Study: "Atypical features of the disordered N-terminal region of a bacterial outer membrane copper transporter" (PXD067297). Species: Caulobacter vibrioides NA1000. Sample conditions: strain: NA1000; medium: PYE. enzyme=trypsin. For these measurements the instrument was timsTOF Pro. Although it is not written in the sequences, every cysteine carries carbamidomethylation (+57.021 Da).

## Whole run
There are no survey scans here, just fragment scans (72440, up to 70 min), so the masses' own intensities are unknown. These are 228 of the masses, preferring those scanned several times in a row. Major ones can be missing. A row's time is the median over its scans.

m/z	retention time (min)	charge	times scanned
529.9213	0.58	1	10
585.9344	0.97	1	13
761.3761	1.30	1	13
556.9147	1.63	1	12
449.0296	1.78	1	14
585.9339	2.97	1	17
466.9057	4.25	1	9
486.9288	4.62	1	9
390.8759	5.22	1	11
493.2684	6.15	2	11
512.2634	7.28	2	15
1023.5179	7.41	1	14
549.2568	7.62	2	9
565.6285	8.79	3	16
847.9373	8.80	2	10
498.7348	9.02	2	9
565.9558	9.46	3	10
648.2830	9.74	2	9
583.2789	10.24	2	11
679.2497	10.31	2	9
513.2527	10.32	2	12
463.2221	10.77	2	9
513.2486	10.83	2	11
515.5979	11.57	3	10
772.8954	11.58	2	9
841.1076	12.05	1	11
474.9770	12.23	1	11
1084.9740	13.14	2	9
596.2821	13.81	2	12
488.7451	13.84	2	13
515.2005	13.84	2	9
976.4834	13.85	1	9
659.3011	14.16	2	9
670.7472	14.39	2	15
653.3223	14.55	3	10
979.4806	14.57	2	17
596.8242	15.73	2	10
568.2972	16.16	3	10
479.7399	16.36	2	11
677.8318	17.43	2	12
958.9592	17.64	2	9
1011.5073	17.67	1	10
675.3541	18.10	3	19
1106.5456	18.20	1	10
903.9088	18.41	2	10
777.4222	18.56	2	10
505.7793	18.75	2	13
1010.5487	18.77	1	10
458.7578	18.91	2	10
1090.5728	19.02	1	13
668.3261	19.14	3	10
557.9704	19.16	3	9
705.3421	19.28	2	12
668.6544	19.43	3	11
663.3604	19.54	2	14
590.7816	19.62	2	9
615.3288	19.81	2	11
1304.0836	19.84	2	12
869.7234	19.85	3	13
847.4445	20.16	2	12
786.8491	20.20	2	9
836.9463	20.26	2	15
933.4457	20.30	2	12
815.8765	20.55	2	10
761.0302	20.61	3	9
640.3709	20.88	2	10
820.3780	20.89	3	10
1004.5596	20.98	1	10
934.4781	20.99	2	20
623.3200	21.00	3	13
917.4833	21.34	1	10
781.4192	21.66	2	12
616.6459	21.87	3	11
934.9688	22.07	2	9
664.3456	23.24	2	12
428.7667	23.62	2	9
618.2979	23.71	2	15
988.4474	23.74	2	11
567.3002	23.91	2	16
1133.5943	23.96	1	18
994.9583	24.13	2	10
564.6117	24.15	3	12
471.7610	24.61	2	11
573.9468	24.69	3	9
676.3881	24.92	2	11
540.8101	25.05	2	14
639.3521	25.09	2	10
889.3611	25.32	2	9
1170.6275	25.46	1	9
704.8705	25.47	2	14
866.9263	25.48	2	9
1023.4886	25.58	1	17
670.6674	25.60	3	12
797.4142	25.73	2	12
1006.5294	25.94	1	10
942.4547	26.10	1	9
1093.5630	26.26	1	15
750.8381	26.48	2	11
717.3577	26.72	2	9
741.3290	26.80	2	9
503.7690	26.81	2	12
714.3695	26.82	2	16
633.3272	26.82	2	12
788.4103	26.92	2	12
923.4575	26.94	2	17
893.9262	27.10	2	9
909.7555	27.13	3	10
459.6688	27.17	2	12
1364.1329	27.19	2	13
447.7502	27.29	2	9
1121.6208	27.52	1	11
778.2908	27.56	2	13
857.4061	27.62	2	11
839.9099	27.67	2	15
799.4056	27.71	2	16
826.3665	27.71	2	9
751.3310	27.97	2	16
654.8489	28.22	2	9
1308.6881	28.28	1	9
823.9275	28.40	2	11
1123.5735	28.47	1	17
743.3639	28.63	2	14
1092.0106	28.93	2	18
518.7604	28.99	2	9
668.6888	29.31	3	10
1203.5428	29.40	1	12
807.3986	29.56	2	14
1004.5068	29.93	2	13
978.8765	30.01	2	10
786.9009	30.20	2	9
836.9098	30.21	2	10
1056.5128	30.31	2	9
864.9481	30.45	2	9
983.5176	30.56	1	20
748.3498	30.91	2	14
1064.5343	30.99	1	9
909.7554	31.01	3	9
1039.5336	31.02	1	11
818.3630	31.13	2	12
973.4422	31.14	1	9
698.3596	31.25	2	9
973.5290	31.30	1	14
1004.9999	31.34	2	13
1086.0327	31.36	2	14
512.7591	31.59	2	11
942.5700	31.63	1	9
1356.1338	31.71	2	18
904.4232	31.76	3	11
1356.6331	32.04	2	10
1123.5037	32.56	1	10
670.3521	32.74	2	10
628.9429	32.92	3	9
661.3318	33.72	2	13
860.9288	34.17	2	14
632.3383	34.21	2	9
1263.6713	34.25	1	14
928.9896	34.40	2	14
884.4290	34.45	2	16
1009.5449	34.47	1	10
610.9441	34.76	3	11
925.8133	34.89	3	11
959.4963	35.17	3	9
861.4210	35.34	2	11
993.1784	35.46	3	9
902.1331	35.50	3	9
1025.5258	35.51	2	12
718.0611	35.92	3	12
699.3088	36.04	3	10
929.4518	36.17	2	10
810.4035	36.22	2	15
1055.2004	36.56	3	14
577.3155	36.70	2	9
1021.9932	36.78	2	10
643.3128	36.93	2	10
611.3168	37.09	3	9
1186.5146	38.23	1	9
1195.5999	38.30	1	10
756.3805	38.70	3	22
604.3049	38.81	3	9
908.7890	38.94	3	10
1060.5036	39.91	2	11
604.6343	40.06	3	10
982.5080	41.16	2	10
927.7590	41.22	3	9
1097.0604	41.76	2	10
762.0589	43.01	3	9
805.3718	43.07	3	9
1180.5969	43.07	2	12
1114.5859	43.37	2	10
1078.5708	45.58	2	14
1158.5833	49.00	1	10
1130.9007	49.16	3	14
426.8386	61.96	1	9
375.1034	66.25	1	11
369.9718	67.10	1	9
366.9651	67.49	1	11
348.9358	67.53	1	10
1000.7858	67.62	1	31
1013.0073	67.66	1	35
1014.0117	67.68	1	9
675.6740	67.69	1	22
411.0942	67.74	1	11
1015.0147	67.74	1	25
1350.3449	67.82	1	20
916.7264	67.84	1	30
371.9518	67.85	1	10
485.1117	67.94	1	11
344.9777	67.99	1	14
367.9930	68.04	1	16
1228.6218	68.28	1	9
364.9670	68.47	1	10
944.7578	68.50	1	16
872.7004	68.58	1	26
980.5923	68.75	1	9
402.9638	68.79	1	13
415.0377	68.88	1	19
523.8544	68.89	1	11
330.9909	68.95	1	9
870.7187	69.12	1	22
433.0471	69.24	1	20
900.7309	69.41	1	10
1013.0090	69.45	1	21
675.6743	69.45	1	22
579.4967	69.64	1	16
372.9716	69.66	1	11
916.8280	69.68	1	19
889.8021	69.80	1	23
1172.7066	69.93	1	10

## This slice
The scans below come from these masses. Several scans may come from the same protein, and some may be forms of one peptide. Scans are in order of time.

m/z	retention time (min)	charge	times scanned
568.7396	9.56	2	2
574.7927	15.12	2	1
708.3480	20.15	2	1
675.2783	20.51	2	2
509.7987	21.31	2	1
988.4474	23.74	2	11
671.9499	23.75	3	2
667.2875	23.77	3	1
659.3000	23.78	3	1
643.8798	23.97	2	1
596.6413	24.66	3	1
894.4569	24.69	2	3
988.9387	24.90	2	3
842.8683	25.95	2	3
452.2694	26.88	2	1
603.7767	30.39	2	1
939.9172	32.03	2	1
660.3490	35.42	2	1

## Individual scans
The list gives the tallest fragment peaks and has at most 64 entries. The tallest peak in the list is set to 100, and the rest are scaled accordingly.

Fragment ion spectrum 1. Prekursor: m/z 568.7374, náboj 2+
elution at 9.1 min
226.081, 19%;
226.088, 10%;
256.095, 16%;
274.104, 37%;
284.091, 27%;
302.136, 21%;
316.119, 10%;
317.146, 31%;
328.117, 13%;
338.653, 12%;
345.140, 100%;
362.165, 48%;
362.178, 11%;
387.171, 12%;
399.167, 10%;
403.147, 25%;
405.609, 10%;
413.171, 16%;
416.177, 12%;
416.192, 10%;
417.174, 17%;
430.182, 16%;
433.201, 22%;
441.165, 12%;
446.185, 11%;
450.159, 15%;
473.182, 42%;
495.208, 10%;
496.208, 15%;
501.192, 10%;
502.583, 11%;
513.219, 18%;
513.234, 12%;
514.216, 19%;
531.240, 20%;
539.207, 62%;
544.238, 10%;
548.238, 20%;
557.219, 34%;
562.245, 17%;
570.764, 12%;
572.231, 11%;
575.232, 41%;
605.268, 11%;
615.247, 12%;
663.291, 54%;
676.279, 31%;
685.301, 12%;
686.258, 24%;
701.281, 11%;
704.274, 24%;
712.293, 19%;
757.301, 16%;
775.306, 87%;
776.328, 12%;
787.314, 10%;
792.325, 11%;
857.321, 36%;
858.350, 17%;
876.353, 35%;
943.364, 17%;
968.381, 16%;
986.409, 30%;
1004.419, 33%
First choice: ASDAETEATQN [near certain]
Assigned peaks: 256.10 is b3-H2O; 274.10 is b3; 317.15 is a4; 345.14 is b4; 362.17 is y3; 403.15 is int(SDAE); 416.18 is y4-NH3; 433.20 is y4; 544.24 is y5-H2O; 557.22 is b6-H2O; 562.25 is y5; 575.23 is b6; 663.29 is y6; 676.28 is a7; 686.26 is b7-H2O; 704.27 is b7; 757.30 is b8-H2O; 775.31 is b8; 792.33 is y7; 858.35 is b9-H2O; 876.35 is b9; 986.41 is b10-H2O; 1004.42 is b10

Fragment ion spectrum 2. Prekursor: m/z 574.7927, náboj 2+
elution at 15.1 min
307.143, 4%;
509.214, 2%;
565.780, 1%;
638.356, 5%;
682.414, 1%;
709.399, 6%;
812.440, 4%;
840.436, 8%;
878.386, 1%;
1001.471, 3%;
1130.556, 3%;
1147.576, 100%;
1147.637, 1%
First choice: no peptide assigned

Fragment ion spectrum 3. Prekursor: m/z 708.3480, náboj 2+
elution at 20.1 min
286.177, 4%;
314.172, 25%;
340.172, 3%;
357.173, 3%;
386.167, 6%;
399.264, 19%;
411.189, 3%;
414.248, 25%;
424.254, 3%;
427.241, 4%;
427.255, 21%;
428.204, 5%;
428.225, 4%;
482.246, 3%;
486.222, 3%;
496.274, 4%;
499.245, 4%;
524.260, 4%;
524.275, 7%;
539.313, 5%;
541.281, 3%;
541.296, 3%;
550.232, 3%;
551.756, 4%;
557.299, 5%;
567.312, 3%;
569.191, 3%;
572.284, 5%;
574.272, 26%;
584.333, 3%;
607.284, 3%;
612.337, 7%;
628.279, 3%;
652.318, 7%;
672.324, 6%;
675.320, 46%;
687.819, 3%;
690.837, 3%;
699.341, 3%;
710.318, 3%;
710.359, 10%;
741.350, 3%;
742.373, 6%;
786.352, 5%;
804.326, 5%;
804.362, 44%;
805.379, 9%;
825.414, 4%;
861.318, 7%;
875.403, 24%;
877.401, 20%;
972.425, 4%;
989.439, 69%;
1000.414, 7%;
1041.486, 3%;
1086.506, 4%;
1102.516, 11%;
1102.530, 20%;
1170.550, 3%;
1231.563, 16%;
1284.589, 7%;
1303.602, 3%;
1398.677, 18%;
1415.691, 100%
First choice: IAEINAETCPAAR [near certain]
Assigned peaks: 286.18 is a3; 314.17 is b3; 414.25 is y4; 427.26 is b4; 486.22 is y9-H2O++; 524.28 is b5-NH3; 541.30 is b5; 574.27 is y5; 607.28 is y11-H2O++; 612.34 is b6; 675.32 is y6; 699.34 is precursor-H2O++; 786.35 is y7-H2O; 804.36 is y7; 825.41 is b8-NH3; 875.40 is y8; 972.43 is y9-NH3; 989.44 is y9; 1102.53 is y10; 1170.55 is b11; 1231.56 is y11; 1284.59 is y12-H2O; 1415.69 is precursor

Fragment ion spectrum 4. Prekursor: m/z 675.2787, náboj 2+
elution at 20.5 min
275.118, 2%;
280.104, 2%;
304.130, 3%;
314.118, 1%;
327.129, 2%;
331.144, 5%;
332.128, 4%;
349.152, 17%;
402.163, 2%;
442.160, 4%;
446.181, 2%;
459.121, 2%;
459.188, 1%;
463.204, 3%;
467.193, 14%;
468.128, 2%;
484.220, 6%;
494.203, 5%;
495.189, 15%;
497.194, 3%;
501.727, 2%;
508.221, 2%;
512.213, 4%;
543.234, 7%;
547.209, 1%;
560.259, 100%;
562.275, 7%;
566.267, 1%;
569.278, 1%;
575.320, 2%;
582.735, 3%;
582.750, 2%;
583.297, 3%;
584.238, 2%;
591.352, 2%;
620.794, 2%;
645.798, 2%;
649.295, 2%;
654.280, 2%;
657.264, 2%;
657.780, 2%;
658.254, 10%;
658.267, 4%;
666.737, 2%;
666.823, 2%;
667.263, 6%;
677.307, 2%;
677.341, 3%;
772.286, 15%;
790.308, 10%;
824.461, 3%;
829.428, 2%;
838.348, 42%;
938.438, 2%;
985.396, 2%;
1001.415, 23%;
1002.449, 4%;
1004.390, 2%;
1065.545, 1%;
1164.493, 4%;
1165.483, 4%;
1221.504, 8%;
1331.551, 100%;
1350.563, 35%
First choice: QGYYYDPCQR [near certain]
Assigned peaks: 331.14 is b3-H2O; 332.13 is b3-NH3; 349.15 is b3; 442.16 is int(YYD); 446.18 is y3-NH3; 463.20 is y3; 484.22 is a4; 494.20 is b4-H2O; 495.19 is b4-NH3; 512.21 is b4; 543.23 is y4-NH3; 560.26 is y4; 582.74 is y8++; 657.26 is b5-H2O; 658.25 is b5-NH3; 658.27 is y5-NH3; 772.29 is b6-H2O; 790.31 is b6; 838.35 is y6; 1001.42 is y7; 1164.49 is y8; 1221.50 is y9

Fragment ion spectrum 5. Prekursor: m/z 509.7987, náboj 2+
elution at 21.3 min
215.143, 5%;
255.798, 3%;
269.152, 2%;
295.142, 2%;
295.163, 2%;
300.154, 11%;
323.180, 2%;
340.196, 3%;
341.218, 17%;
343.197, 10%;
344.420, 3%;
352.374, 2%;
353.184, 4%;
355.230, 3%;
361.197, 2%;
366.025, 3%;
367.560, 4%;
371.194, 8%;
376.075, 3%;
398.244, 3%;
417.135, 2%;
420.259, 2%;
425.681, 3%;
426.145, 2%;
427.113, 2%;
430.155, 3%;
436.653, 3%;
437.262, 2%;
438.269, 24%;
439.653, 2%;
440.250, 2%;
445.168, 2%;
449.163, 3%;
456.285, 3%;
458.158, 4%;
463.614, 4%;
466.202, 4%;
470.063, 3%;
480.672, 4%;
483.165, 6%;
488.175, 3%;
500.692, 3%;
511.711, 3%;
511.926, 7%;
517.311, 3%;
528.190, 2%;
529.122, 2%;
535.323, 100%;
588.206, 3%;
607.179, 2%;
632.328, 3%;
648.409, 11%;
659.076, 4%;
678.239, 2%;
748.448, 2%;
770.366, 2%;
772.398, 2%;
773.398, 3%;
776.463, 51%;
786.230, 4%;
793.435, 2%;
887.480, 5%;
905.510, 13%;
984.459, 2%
First choice: IEGAIPPPPK [near certain]
Assigned peaks: 215.14 is a2; 300.15 is b3; 341.22 is y3; 343.20 is a4; 353.18 is b4-H2O; 371.19 is b4; 420.26 is y4-H2O; 438.27 is y4; 535.32 is y5; 648.41 is y6; 776.46 is y8; 905.51 is y9

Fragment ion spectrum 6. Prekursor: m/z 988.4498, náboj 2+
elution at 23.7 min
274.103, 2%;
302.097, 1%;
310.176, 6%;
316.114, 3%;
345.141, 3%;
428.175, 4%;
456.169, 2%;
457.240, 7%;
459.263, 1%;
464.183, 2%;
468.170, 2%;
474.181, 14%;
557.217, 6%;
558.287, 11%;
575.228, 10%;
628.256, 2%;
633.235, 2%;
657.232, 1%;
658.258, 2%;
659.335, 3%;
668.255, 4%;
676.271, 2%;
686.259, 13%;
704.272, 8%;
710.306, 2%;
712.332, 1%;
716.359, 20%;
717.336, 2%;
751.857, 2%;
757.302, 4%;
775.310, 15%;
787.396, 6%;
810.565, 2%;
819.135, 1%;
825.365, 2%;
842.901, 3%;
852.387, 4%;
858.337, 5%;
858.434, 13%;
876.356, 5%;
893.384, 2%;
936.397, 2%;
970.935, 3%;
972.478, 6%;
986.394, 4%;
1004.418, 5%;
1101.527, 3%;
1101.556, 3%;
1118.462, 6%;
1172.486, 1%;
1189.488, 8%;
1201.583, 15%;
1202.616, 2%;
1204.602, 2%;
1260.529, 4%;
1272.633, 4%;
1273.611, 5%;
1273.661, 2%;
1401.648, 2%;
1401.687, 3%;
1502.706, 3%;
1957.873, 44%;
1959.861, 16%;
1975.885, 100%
Against scan 1, the neutral mass is about 839.42 Da heavier. Recurring here: scan 1's b3, b4, b6, b7, b8, b9 and b10. Shifted by that mass: scan 1's y3 to 1201.58 (y11 here), y4 to 1272.63 (y12 here), y5 to 1401.65 (y13 here), y6 to 1502.71 (y14 here).
First choice: ASDAETEATQNAAGTTFYK [near certain]
Assigned peaks: 274.10 is b3; 310.18 is y2; 316.11 is int(DAE); 345.14 is b4; 456.17 is b5-H2O; 457.24 is y3; 474.18 is b5; 557.22 is b6-H2O; 558.29 is y4; 575.23 is b6; 659.34 is y5; 686.26 is b7-H2O; 704.27 is b7; 716.36 is y6; 751.86 is y14++; 757.30 is b8-H2O; 775.31 is b8; 787.40 is y7; 842.90 is y16-H2O++; 858.34 is b9-H2O; 858.43 is y8; 876.36 is b9; 972.48 is y9; 986.39 is b10-H2O; 1004.42 is b10; 1118.46 is b11; 1189.49 is b12; 1201.58 is y11; 1260.53 is b13; 1272.63 is y12; 1401.65 is y13; 1502.71 is y14; 1975.89 is precursor

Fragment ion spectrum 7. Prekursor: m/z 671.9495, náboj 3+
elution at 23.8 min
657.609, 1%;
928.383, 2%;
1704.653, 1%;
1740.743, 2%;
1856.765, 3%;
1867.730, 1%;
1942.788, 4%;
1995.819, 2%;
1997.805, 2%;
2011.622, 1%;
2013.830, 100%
First choice: ASDAETEATQNAAGTTFYK plus a potassium ion in place of a proton (+37.956 Da), site not determined [toss-up]
Assigned peaks: 928.38 is y17++; 1704.65 is b17; 1740.74 is y16; 1867.73 is b18; 1942.79 is y18; 2013.83 is precursor

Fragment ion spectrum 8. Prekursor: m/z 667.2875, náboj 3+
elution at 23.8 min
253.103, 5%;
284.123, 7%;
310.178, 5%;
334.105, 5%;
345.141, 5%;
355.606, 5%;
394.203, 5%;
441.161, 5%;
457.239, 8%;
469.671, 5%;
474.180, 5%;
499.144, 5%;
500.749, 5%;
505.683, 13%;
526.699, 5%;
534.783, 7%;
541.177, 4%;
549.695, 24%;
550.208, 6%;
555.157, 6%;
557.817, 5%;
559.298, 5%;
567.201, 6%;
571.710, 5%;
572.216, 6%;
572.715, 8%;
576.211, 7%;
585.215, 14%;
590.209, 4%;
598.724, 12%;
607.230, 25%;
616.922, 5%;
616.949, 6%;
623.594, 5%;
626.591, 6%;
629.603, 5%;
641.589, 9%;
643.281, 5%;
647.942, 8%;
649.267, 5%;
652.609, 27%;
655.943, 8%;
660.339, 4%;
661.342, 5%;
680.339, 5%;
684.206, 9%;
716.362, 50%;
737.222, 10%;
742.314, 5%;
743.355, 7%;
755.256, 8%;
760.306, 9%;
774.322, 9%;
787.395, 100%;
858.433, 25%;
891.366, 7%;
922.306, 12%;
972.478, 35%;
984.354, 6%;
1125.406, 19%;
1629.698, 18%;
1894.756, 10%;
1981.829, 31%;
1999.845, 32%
First choice: ASDAETEATQNAAGTTFYK and an aluminium ion in place of three protons (+23.958 Da), position not fixed by the fragments [toss-up]
Assigned peaks: 310.18 is y2; 345.14 is b4; 394.20 is y7++; 457.24 is y3; 474.18 is b5; 716.36 is y6; 787.40 is y7; 858.43 is y8; 972.48 is y9; 1999.85 is precursor

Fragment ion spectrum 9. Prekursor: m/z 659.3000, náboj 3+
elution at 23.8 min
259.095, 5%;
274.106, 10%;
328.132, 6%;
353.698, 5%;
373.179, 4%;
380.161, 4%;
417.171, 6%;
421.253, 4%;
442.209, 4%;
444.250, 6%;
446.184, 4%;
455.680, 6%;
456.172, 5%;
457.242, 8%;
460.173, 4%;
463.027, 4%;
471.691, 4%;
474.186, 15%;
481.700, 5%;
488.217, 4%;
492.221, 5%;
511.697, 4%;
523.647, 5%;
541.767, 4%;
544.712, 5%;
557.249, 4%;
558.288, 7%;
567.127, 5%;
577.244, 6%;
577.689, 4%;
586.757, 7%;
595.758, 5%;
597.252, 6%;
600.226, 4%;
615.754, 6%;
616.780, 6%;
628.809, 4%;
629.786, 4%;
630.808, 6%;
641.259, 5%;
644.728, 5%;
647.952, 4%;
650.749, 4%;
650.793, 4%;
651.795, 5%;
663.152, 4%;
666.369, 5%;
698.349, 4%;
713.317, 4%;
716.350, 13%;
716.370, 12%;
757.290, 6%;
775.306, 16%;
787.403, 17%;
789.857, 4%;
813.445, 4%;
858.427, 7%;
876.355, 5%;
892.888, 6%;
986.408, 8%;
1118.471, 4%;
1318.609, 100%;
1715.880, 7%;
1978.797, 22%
Same neutral mass as scan 6, in a different charge state and at about the same time. Recurring here: scan 6's b8, b9, b11, y3, y4, y6, y7 and y8.
First choice: ASDAETEATQNAAGTTFYK [near certain]
Assigned peaks: 274.11 is b3; 456.17 is b5-H2O; 457.24 is y3; 474.19 is b5; 541.77 is y10-H2O++; 558.29 is y4; 698.35 is y6-H2O; 716.37 is y6; 757.29 is b8-H2O; 775.31 is b8; 787.40 is y7; 858.43 is y8; 876.36 is b9; 986.41 is b10-H2O; 1118.47 is b11

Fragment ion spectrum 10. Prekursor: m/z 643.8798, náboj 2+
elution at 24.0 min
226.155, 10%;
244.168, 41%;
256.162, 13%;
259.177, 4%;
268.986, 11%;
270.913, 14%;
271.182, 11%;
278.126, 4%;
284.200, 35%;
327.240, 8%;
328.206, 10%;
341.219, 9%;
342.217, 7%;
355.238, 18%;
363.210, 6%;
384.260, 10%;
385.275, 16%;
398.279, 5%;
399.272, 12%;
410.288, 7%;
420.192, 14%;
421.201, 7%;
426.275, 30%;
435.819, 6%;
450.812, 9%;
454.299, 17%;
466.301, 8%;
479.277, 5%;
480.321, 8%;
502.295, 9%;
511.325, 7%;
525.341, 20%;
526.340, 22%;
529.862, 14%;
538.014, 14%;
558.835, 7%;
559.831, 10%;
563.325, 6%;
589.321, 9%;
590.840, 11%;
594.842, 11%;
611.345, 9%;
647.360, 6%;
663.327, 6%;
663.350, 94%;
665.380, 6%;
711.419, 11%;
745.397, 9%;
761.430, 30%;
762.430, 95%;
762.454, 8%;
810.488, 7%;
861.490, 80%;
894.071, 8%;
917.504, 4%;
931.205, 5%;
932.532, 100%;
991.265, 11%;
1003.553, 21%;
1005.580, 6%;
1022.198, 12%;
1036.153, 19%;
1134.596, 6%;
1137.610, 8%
First choice: VALAAVVGQPHPK [near certain]
Assigned peaks: 226.16 is y2-H2O; 244.17 is y2; 284.20 is b3; 327.24 is a4; 341.22 is int(AAVV); 355.24 is b4; 398.28 is a5; 426.28 is b5; 502.30 is y10++; 525.34 is b6; 558.84 is y11++; 589.32 is y5-NH3; 663.35 is y6; 745.40 is y7-NH3; 762.43 is y7; 861.49 is y8; 932.53 is y9; 1003.55 is y10

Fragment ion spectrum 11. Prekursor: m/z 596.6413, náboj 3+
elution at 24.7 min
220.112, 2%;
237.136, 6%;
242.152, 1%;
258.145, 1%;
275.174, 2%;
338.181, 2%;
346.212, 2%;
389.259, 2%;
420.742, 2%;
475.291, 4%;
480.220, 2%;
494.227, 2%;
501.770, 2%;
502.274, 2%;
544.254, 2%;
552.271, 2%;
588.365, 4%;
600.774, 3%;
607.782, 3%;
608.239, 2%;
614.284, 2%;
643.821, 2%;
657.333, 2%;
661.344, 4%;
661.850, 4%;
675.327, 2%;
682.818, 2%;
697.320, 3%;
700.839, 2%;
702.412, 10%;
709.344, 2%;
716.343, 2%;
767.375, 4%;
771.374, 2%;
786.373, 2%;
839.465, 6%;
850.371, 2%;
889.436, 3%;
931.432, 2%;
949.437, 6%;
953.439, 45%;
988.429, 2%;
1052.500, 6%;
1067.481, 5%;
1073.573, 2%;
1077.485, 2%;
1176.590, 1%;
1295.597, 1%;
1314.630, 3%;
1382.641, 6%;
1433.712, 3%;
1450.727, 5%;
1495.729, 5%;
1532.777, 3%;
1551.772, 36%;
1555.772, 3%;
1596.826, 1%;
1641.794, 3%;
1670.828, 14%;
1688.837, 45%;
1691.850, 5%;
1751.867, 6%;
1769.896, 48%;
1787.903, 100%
First choice: VHTEFTAYHNISLQK [toss-up]; else VHTEFTAYHNLSLQK [toss-up]
These differ only by I and L, which have the same mass.
Assigned peaks (first sequence): 237.14 is b2; 258.15 is y2-NH3; 275.17 is y2; 338.18 is b3; 475.29 is y4; 501.77 is y8++; 502.27 is y8++ isotope; 588.37 is y5; 600.77 is b10++; 614.28 is b5; 661.34 is y11++; 661.85 is y11++ isotope; 697.32 is b6-H2O; 700.84 is b12++; 702.41 is y6; 767.38 is y13-H2O++; 786.37 is b7; 839.47 is y7; 931.43 is b8-H2O; 949.44 is b8; 1073.57 is y9; 1295.60 is b11-H2O; 1382.64 is b12-H2O; 1433.71 is y12-NH3; 1450.73 is y12; 1495.73 is b13-H2O; 1551.77 is y13; 1641.79 is b14; 1670.83 is y14-H2O; 1688.84 is y14; 1787.90 is precursor

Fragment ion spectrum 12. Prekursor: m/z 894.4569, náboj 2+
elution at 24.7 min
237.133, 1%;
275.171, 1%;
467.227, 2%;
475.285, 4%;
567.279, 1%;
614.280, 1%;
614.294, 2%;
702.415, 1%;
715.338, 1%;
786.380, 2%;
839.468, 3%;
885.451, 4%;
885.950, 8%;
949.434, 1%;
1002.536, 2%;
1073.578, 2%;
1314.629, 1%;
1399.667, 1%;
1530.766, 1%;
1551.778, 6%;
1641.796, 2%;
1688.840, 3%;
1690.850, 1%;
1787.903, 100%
First choice: VHTEFTAYHNISLQK [toss-up]; else VHTEFTAYHNLSLQK [toss-up]
These differ only by I and L, which have the same mass.
Assigned peaks (first sequence): 237.13 is b2; 275.17 is y2; 467.23 is b4; 475.29 is y4; 614.29 is b5; 702.42 is y6; 715.34 is b6; 786.38 is b7; 839.47 is y7; 885.45 is precursor-H2O++; 885.95 is precursor-NH3++; 949.43 is b8; 1002.54 is y8; 1073.58 is y9; 1551.78 is y13; 1641.80 is b14; 1688.84 is y14; 1787.90 is precursor

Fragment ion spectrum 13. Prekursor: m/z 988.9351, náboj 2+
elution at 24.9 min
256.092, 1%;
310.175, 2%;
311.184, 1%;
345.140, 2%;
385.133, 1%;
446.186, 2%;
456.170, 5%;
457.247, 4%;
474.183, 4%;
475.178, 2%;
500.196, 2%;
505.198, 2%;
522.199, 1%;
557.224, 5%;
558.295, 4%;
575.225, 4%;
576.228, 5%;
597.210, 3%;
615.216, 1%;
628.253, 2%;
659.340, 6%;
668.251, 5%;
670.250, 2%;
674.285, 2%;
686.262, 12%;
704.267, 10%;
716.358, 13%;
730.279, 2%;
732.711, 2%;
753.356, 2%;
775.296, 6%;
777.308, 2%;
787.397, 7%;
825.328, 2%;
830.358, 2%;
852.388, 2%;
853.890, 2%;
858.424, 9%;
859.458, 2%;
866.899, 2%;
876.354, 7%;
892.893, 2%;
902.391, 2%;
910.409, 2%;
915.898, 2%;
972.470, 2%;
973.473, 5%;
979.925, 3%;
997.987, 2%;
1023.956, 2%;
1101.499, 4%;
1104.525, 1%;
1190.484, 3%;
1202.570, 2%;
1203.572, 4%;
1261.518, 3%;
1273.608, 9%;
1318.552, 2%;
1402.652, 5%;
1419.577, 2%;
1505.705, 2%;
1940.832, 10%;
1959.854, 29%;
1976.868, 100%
Compared with scan 6, the neutral mass is about 0.97 Da heavier. Shared peaks include scan 6's b9, y2, y3, y4, y5, y6, y7 and y8. Moved by the same mass: that scan's b12 to 1190.48, b13 to 1261.52, y11 to 1202.57, y12 to 1273.61.
First choice: ASDAETEATQN[Deamidated]AAGTTFYK [toss-up]; else ASDAETEATQ[Deamidated]NAAGTTFYK [toss-up]
These differ only in where the modification sits.
Assigned peaks (first sequence): 256.09 is b3-H2O; 310.18 is y2; 345.14 is b4; 446.19 is a5; 456.17 is b5-H2O; 457.25 is y3; 474.18 is b5; 557.22 is b6-H2O; 558.30 is y4; 575.23 is b6; 659.34 is y5; 686.26 is b7-H2O; 704.27 is b7; 716.36 is y6; 775.30 is b8; 787.40 is y7; 852.39 is y16++; 858.42 is y8; 876.35 is b9; 973.47 is y9; 979.93 is precursor-H2O++; 1101.50 is y10; 1190.48 is b12; 1202.57 is y11; 1261.52 is b13; 1273.61 is y12; 1318.55 is b14; 1402.65 is y13; 1419.58 is b15; 1976.87 is precursor

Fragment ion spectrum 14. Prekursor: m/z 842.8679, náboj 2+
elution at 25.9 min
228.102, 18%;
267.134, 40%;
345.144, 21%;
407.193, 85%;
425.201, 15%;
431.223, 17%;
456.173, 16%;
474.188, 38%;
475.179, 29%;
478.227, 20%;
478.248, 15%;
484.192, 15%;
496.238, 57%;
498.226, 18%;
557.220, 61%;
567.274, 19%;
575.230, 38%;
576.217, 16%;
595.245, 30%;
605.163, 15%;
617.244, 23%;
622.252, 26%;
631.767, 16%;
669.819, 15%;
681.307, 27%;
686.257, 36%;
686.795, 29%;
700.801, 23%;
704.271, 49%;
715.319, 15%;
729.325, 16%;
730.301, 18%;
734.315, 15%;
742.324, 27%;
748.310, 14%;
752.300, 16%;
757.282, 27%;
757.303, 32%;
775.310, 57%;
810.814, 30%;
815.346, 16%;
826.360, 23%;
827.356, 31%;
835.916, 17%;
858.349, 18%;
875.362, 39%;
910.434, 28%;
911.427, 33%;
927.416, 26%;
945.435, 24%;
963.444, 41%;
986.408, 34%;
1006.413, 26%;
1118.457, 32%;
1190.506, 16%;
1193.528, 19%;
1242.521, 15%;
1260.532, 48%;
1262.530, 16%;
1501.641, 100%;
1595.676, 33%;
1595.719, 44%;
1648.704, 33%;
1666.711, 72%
Against scan 9, the neutral mass is about 291.16 Da lighter. Recurring here: that scan's b5, b8 and b11. Moved by the same mass: that scan's y4 to 267.13 (y2 here), y7 to 496.24 (y5 here), y8 to 567.27 (y6 here).
First choice: ASDAETEATQNAAGTTF [near certain]
Assigned peaks: 267.13 is y2; 345.14 is b4; 407.19 is y4-H2O; 425.20 is y4; 456.17 is b5-H2O; 474.19 is b5; 478.23 is y5-H2O; 496.24 is y5; 557.22 is b6-H2O; 567.27 is y6; 575.23 is b6; 681.31 is y7; 686.26 is b7-H2O; 704.27 is b7; 757.30 is b8-H2O; 775.31 is b8; 858.35 is b9-H2O; 910.43 is y9; 963.44 is y10-H2O; 986.41 is b10-H2O; 1118.46 is b11; 1193.53 is y12-H2O; 1242.52 is b13-H2O; 1260.53 is b13; 1501.64 is b16-H2O; 1595.68 is y16-H2O

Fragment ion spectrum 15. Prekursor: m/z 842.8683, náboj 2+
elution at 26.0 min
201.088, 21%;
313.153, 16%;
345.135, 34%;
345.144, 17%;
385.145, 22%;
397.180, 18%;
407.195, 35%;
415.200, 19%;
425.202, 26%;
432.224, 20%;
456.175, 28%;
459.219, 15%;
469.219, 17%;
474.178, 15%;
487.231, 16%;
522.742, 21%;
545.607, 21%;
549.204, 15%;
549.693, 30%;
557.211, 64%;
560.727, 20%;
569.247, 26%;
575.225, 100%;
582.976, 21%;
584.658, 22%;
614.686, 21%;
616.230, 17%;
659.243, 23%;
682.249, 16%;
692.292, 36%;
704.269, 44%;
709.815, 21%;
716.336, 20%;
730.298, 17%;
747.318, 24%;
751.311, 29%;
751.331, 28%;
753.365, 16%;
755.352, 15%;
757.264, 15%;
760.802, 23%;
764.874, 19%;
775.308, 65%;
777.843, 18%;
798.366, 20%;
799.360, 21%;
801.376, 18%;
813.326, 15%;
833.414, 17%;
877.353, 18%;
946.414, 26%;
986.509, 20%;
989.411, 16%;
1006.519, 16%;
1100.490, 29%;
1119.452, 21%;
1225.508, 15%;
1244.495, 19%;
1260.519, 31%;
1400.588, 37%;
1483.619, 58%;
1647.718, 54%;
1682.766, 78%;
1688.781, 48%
Same precursor as scan 14 and at about the same time. Shared peaks include that scan's b4, b5, b6, b7, b8, b13 and y4.
First choice: ASDAETEATQNAAGTTF [very likely]
Assigned peaks: 345.14 is b4; 407.20 is y4-H2O; 425.20 is y4; 456.18 is b5-H2O; 474.18 is b5; 557.21 is b6-H2O; 575.23 is b6; 704.27 is b7; 775.31 is b8; 1260.52 is b13; 1400.59 is b15-H2O

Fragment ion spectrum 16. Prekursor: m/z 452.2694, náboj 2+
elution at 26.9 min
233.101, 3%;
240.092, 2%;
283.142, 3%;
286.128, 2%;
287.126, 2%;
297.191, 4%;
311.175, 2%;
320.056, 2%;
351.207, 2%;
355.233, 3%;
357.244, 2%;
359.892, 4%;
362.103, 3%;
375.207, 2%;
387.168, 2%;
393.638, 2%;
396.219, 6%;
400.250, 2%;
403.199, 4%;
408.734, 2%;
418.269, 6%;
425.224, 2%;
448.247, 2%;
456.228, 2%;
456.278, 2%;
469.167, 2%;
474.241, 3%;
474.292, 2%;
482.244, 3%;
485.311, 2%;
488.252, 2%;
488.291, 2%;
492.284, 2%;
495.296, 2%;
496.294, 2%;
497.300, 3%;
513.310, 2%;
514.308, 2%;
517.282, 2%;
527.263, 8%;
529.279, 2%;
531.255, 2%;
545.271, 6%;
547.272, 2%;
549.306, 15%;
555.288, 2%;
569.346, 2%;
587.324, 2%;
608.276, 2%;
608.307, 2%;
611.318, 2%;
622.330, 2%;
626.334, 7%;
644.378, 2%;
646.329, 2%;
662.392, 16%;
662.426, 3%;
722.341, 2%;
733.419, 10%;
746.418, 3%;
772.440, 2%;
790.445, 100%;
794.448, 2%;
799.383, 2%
First choice: IGALMTAVK [near certain]
Assigned peaks: 355.23 is b4; 400.25 is y4-H2O; 403.20 is int(MTAV); 418.27 is y4; 549.31 is y5; 587.32 is b6; 644.38 is y6-H2O; 662.39 is y6; 733.42 is y7; 772.44 is y8-H2O; 790.45 is y8

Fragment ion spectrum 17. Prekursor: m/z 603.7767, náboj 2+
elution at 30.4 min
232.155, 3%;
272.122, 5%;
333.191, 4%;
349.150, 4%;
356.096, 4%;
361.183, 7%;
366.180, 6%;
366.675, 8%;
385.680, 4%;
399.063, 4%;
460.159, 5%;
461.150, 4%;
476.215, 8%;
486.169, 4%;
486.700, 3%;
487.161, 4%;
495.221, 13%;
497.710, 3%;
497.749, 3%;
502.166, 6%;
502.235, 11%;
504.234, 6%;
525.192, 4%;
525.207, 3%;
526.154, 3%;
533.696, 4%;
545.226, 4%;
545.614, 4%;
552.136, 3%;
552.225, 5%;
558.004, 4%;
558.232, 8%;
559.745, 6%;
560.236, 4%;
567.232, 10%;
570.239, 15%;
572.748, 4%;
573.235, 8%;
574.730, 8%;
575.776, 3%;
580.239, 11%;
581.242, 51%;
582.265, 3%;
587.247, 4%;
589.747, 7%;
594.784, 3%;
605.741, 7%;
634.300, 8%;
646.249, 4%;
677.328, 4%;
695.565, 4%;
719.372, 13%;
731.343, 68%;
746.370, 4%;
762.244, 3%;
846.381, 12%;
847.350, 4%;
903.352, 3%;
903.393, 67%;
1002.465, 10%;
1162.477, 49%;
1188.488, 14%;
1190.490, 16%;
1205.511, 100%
First choice: GFVGDPDWTGR [near certain]
Assigned peaks: 333.19 is y3; 361.18 is b4; 366.18 is y6++; 476.22 is b5; 502.24 is y4-NH3; 594.78 is precursor-H2O++; 634.30 is y5; 731.34 is y6; 846.38 is y7; 903.39 is y8; 1002.47 is y9

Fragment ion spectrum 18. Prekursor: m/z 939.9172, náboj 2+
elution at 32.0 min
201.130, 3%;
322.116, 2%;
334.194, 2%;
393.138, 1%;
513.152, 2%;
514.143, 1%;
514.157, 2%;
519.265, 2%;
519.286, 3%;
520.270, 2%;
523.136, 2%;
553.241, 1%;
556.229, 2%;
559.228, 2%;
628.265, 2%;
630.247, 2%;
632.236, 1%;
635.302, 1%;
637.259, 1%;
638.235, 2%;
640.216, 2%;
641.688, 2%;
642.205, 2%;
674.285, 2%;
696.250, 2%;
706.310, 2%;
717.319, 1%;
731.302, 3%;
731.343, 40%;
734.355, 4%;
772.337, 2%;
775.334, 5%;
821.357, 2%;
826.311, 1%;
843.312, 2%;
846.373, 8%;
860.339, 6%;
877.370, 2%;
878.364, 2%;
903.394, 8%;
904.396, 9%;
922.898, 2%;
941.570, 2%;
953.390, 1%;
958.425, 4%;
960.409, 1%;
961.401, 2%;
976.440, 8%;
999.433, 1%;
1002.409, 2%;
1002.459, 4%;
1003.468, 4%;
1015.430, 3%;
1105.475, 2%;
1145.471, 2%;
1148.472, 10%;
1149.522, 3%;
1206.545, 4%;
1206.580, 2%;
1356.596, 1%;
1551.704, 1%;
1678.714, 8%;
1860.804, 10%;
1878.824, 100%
Relative to scan 17, this peptide measures about 672.28 Da heavier. The peaks in common include scan 17's y6, y7, y8 and y9. Moved by the same mass: that scan's b5 to 1148.47 (b11 here).
First choice: TVEDNNGFVGDPDWTGR [near certain]
Assigned peaks: 519.27 is y4; 559.23 is b5; 731.34 is y6; 775.33 is y14++; 846.37 is y7; 860.34 is b8-NH3; 877.37 is b8; 903.39 is y8; 904.40 is y8 isotope; 958.43 is b9-H2O; 976.44 is b9; 1002.46 is y9; 1003.47 is y9 isotope; 1015.43 is b10-H2O; 1148.47 is b11; 1149.52 is y10; 1206.55 is y11; 1678.71 is y15; 1878.82 is precursor

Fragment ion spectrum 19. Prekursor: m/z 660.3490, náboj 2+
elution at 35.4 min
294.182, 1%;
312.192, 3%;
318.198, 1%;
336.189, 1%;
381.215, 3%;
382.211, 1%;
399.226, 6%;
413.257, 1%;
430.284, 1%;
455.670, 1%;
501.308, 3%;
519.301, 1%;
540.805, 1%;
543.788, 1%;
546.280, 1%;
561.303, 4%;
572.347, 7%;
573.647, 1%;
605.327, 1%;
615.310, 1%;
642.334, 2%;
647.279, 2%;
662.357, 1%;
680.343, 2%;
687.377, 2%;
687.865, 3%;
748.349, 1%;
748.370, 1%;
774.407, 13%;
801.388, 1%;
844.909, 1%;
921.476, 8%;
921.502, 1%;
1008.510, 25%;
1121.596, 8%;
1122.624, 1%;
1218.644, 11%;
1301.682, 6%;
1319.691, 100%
First choice: TPLSFSDAALAAR [near certain]
Assigned peaks: 294.18 is b3-H2O; 312.19 is b3; 381.22 is b4-H2O; 399.23 is b4; 413.26 is y4-NH3; 430.28 is y4; 501.31 is y5; 561.30 is y11++; 572.35 is y6; 615.31 is b6-H2O; 687.38 is y7; 748.35 is b7; 774.41 is y8; 801.39 is b8-H2O; 921.48 is y9; 1008.51 is y10; 1121.60 is y11; 1218.64 is y12; 1319.69 is precursor

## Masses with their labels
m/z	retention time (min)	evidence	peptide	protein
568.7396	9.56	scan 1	ASDAETEATQN	TonB-dependent outer membrane receptor (A0A0H3C8S1)
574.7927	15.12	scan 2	unknown	-
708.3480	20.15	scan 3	IAEINAETCPAAR	3-methylmercaptopropionyl-CoA ligase (A0A0H3C895)
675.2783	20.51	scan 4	QGYYYDPCQR	17 kDa surface antigen (A0A0H3C987)
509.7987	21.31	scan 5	IEGAIPPPPK	Phosphonates transport system permease protein phnE (A0A0H3C553)
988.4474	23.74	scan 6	ASDAETEATQNAAGTTFYK	TonB-dependent outer membrane receptor (A0A0H3C8S1)
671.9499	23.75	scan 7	ASDAETEATQNAAGTTFYK, carrying a potassium ion in place of a proton (+37.956 Da) at an undetermined site (only a guess)	TonB-dependent outer membrane receptor (A0A0H3C8S1), if the peptide is right
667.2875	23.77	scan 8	ASDAETEATQNAAGTTFYK with an aluminium ion in place of three protons (+23.958 Da); the site is not settled (only a guess)	TonB-dependent outer membrane receptor (A0A0H3C8S1), if the peptide is right
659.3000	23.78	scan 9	ASDAETEATQNAAGTTFYK	TonB-dependent outer membrane receptor (A0A0H3C8S1)
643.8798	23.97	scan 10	VALAAVVGQPHPK	3-methylmercaptopropionyl-CoA ligase (A0A0H3C895)
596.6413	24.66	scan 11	VHTEFTAYHNISLQK (I or L uncertain)	TonB-dependent outer membrane receptor (A0A0H3C8S1)
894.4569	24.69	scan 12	VHTEFTAYHNISLQK (I or L uncertain)	TonB-dependent outer membrane receptor (A0A0H3C8S1)
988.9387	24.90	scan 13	ASDAETEATQN[Deamidated]AAGTTFYK (site uncertain)	TonB-dependent outer membrane receptor (A0A0H3C8S1)
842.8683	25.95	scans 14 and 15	ASDAETEATQNAAGTTF	TonB-dependent outer membrane receptor (A0A0H3C8S1)
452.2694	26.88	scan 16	IGALMTAVK	3-methylmercaptopropionyl-CoA ligase (A0A0H3C895)
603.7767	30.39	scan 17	GFVGDPDWTGR	TonB-dependent outer membrane receptor (A0A0H3C8S1)
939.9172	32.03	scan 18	TVEDNNGFVGDPDWTGR	TonB-dependent outer membrane receptor (A0A0H3C8S1)
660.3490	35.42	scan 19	TPLSFSDAALAAR	3-methylmercaptopropionyl-CoA ligase (A0A0H3C895)

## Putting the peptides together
- Scans 1, 6, 9, 11, 12, 13, 14, 15, 17 and 18: 6 peptides of TonB-dependent outer membrane receptor (CCNA_01155, A0A0H3C8S1). These scans cover residues 850-866 and 888-921 of its 977 residues. Scans 7 and 8 may belong here too.
- Scans 3, 10, 16 and 19: 4 peptides of 3-methylmercaptopropionyl-CoA ligase (CCNA_00970, A0A0H3C895). These scans cover residues 468-480, 863-875, 900-912 and 996-1004 of its 1006 residues.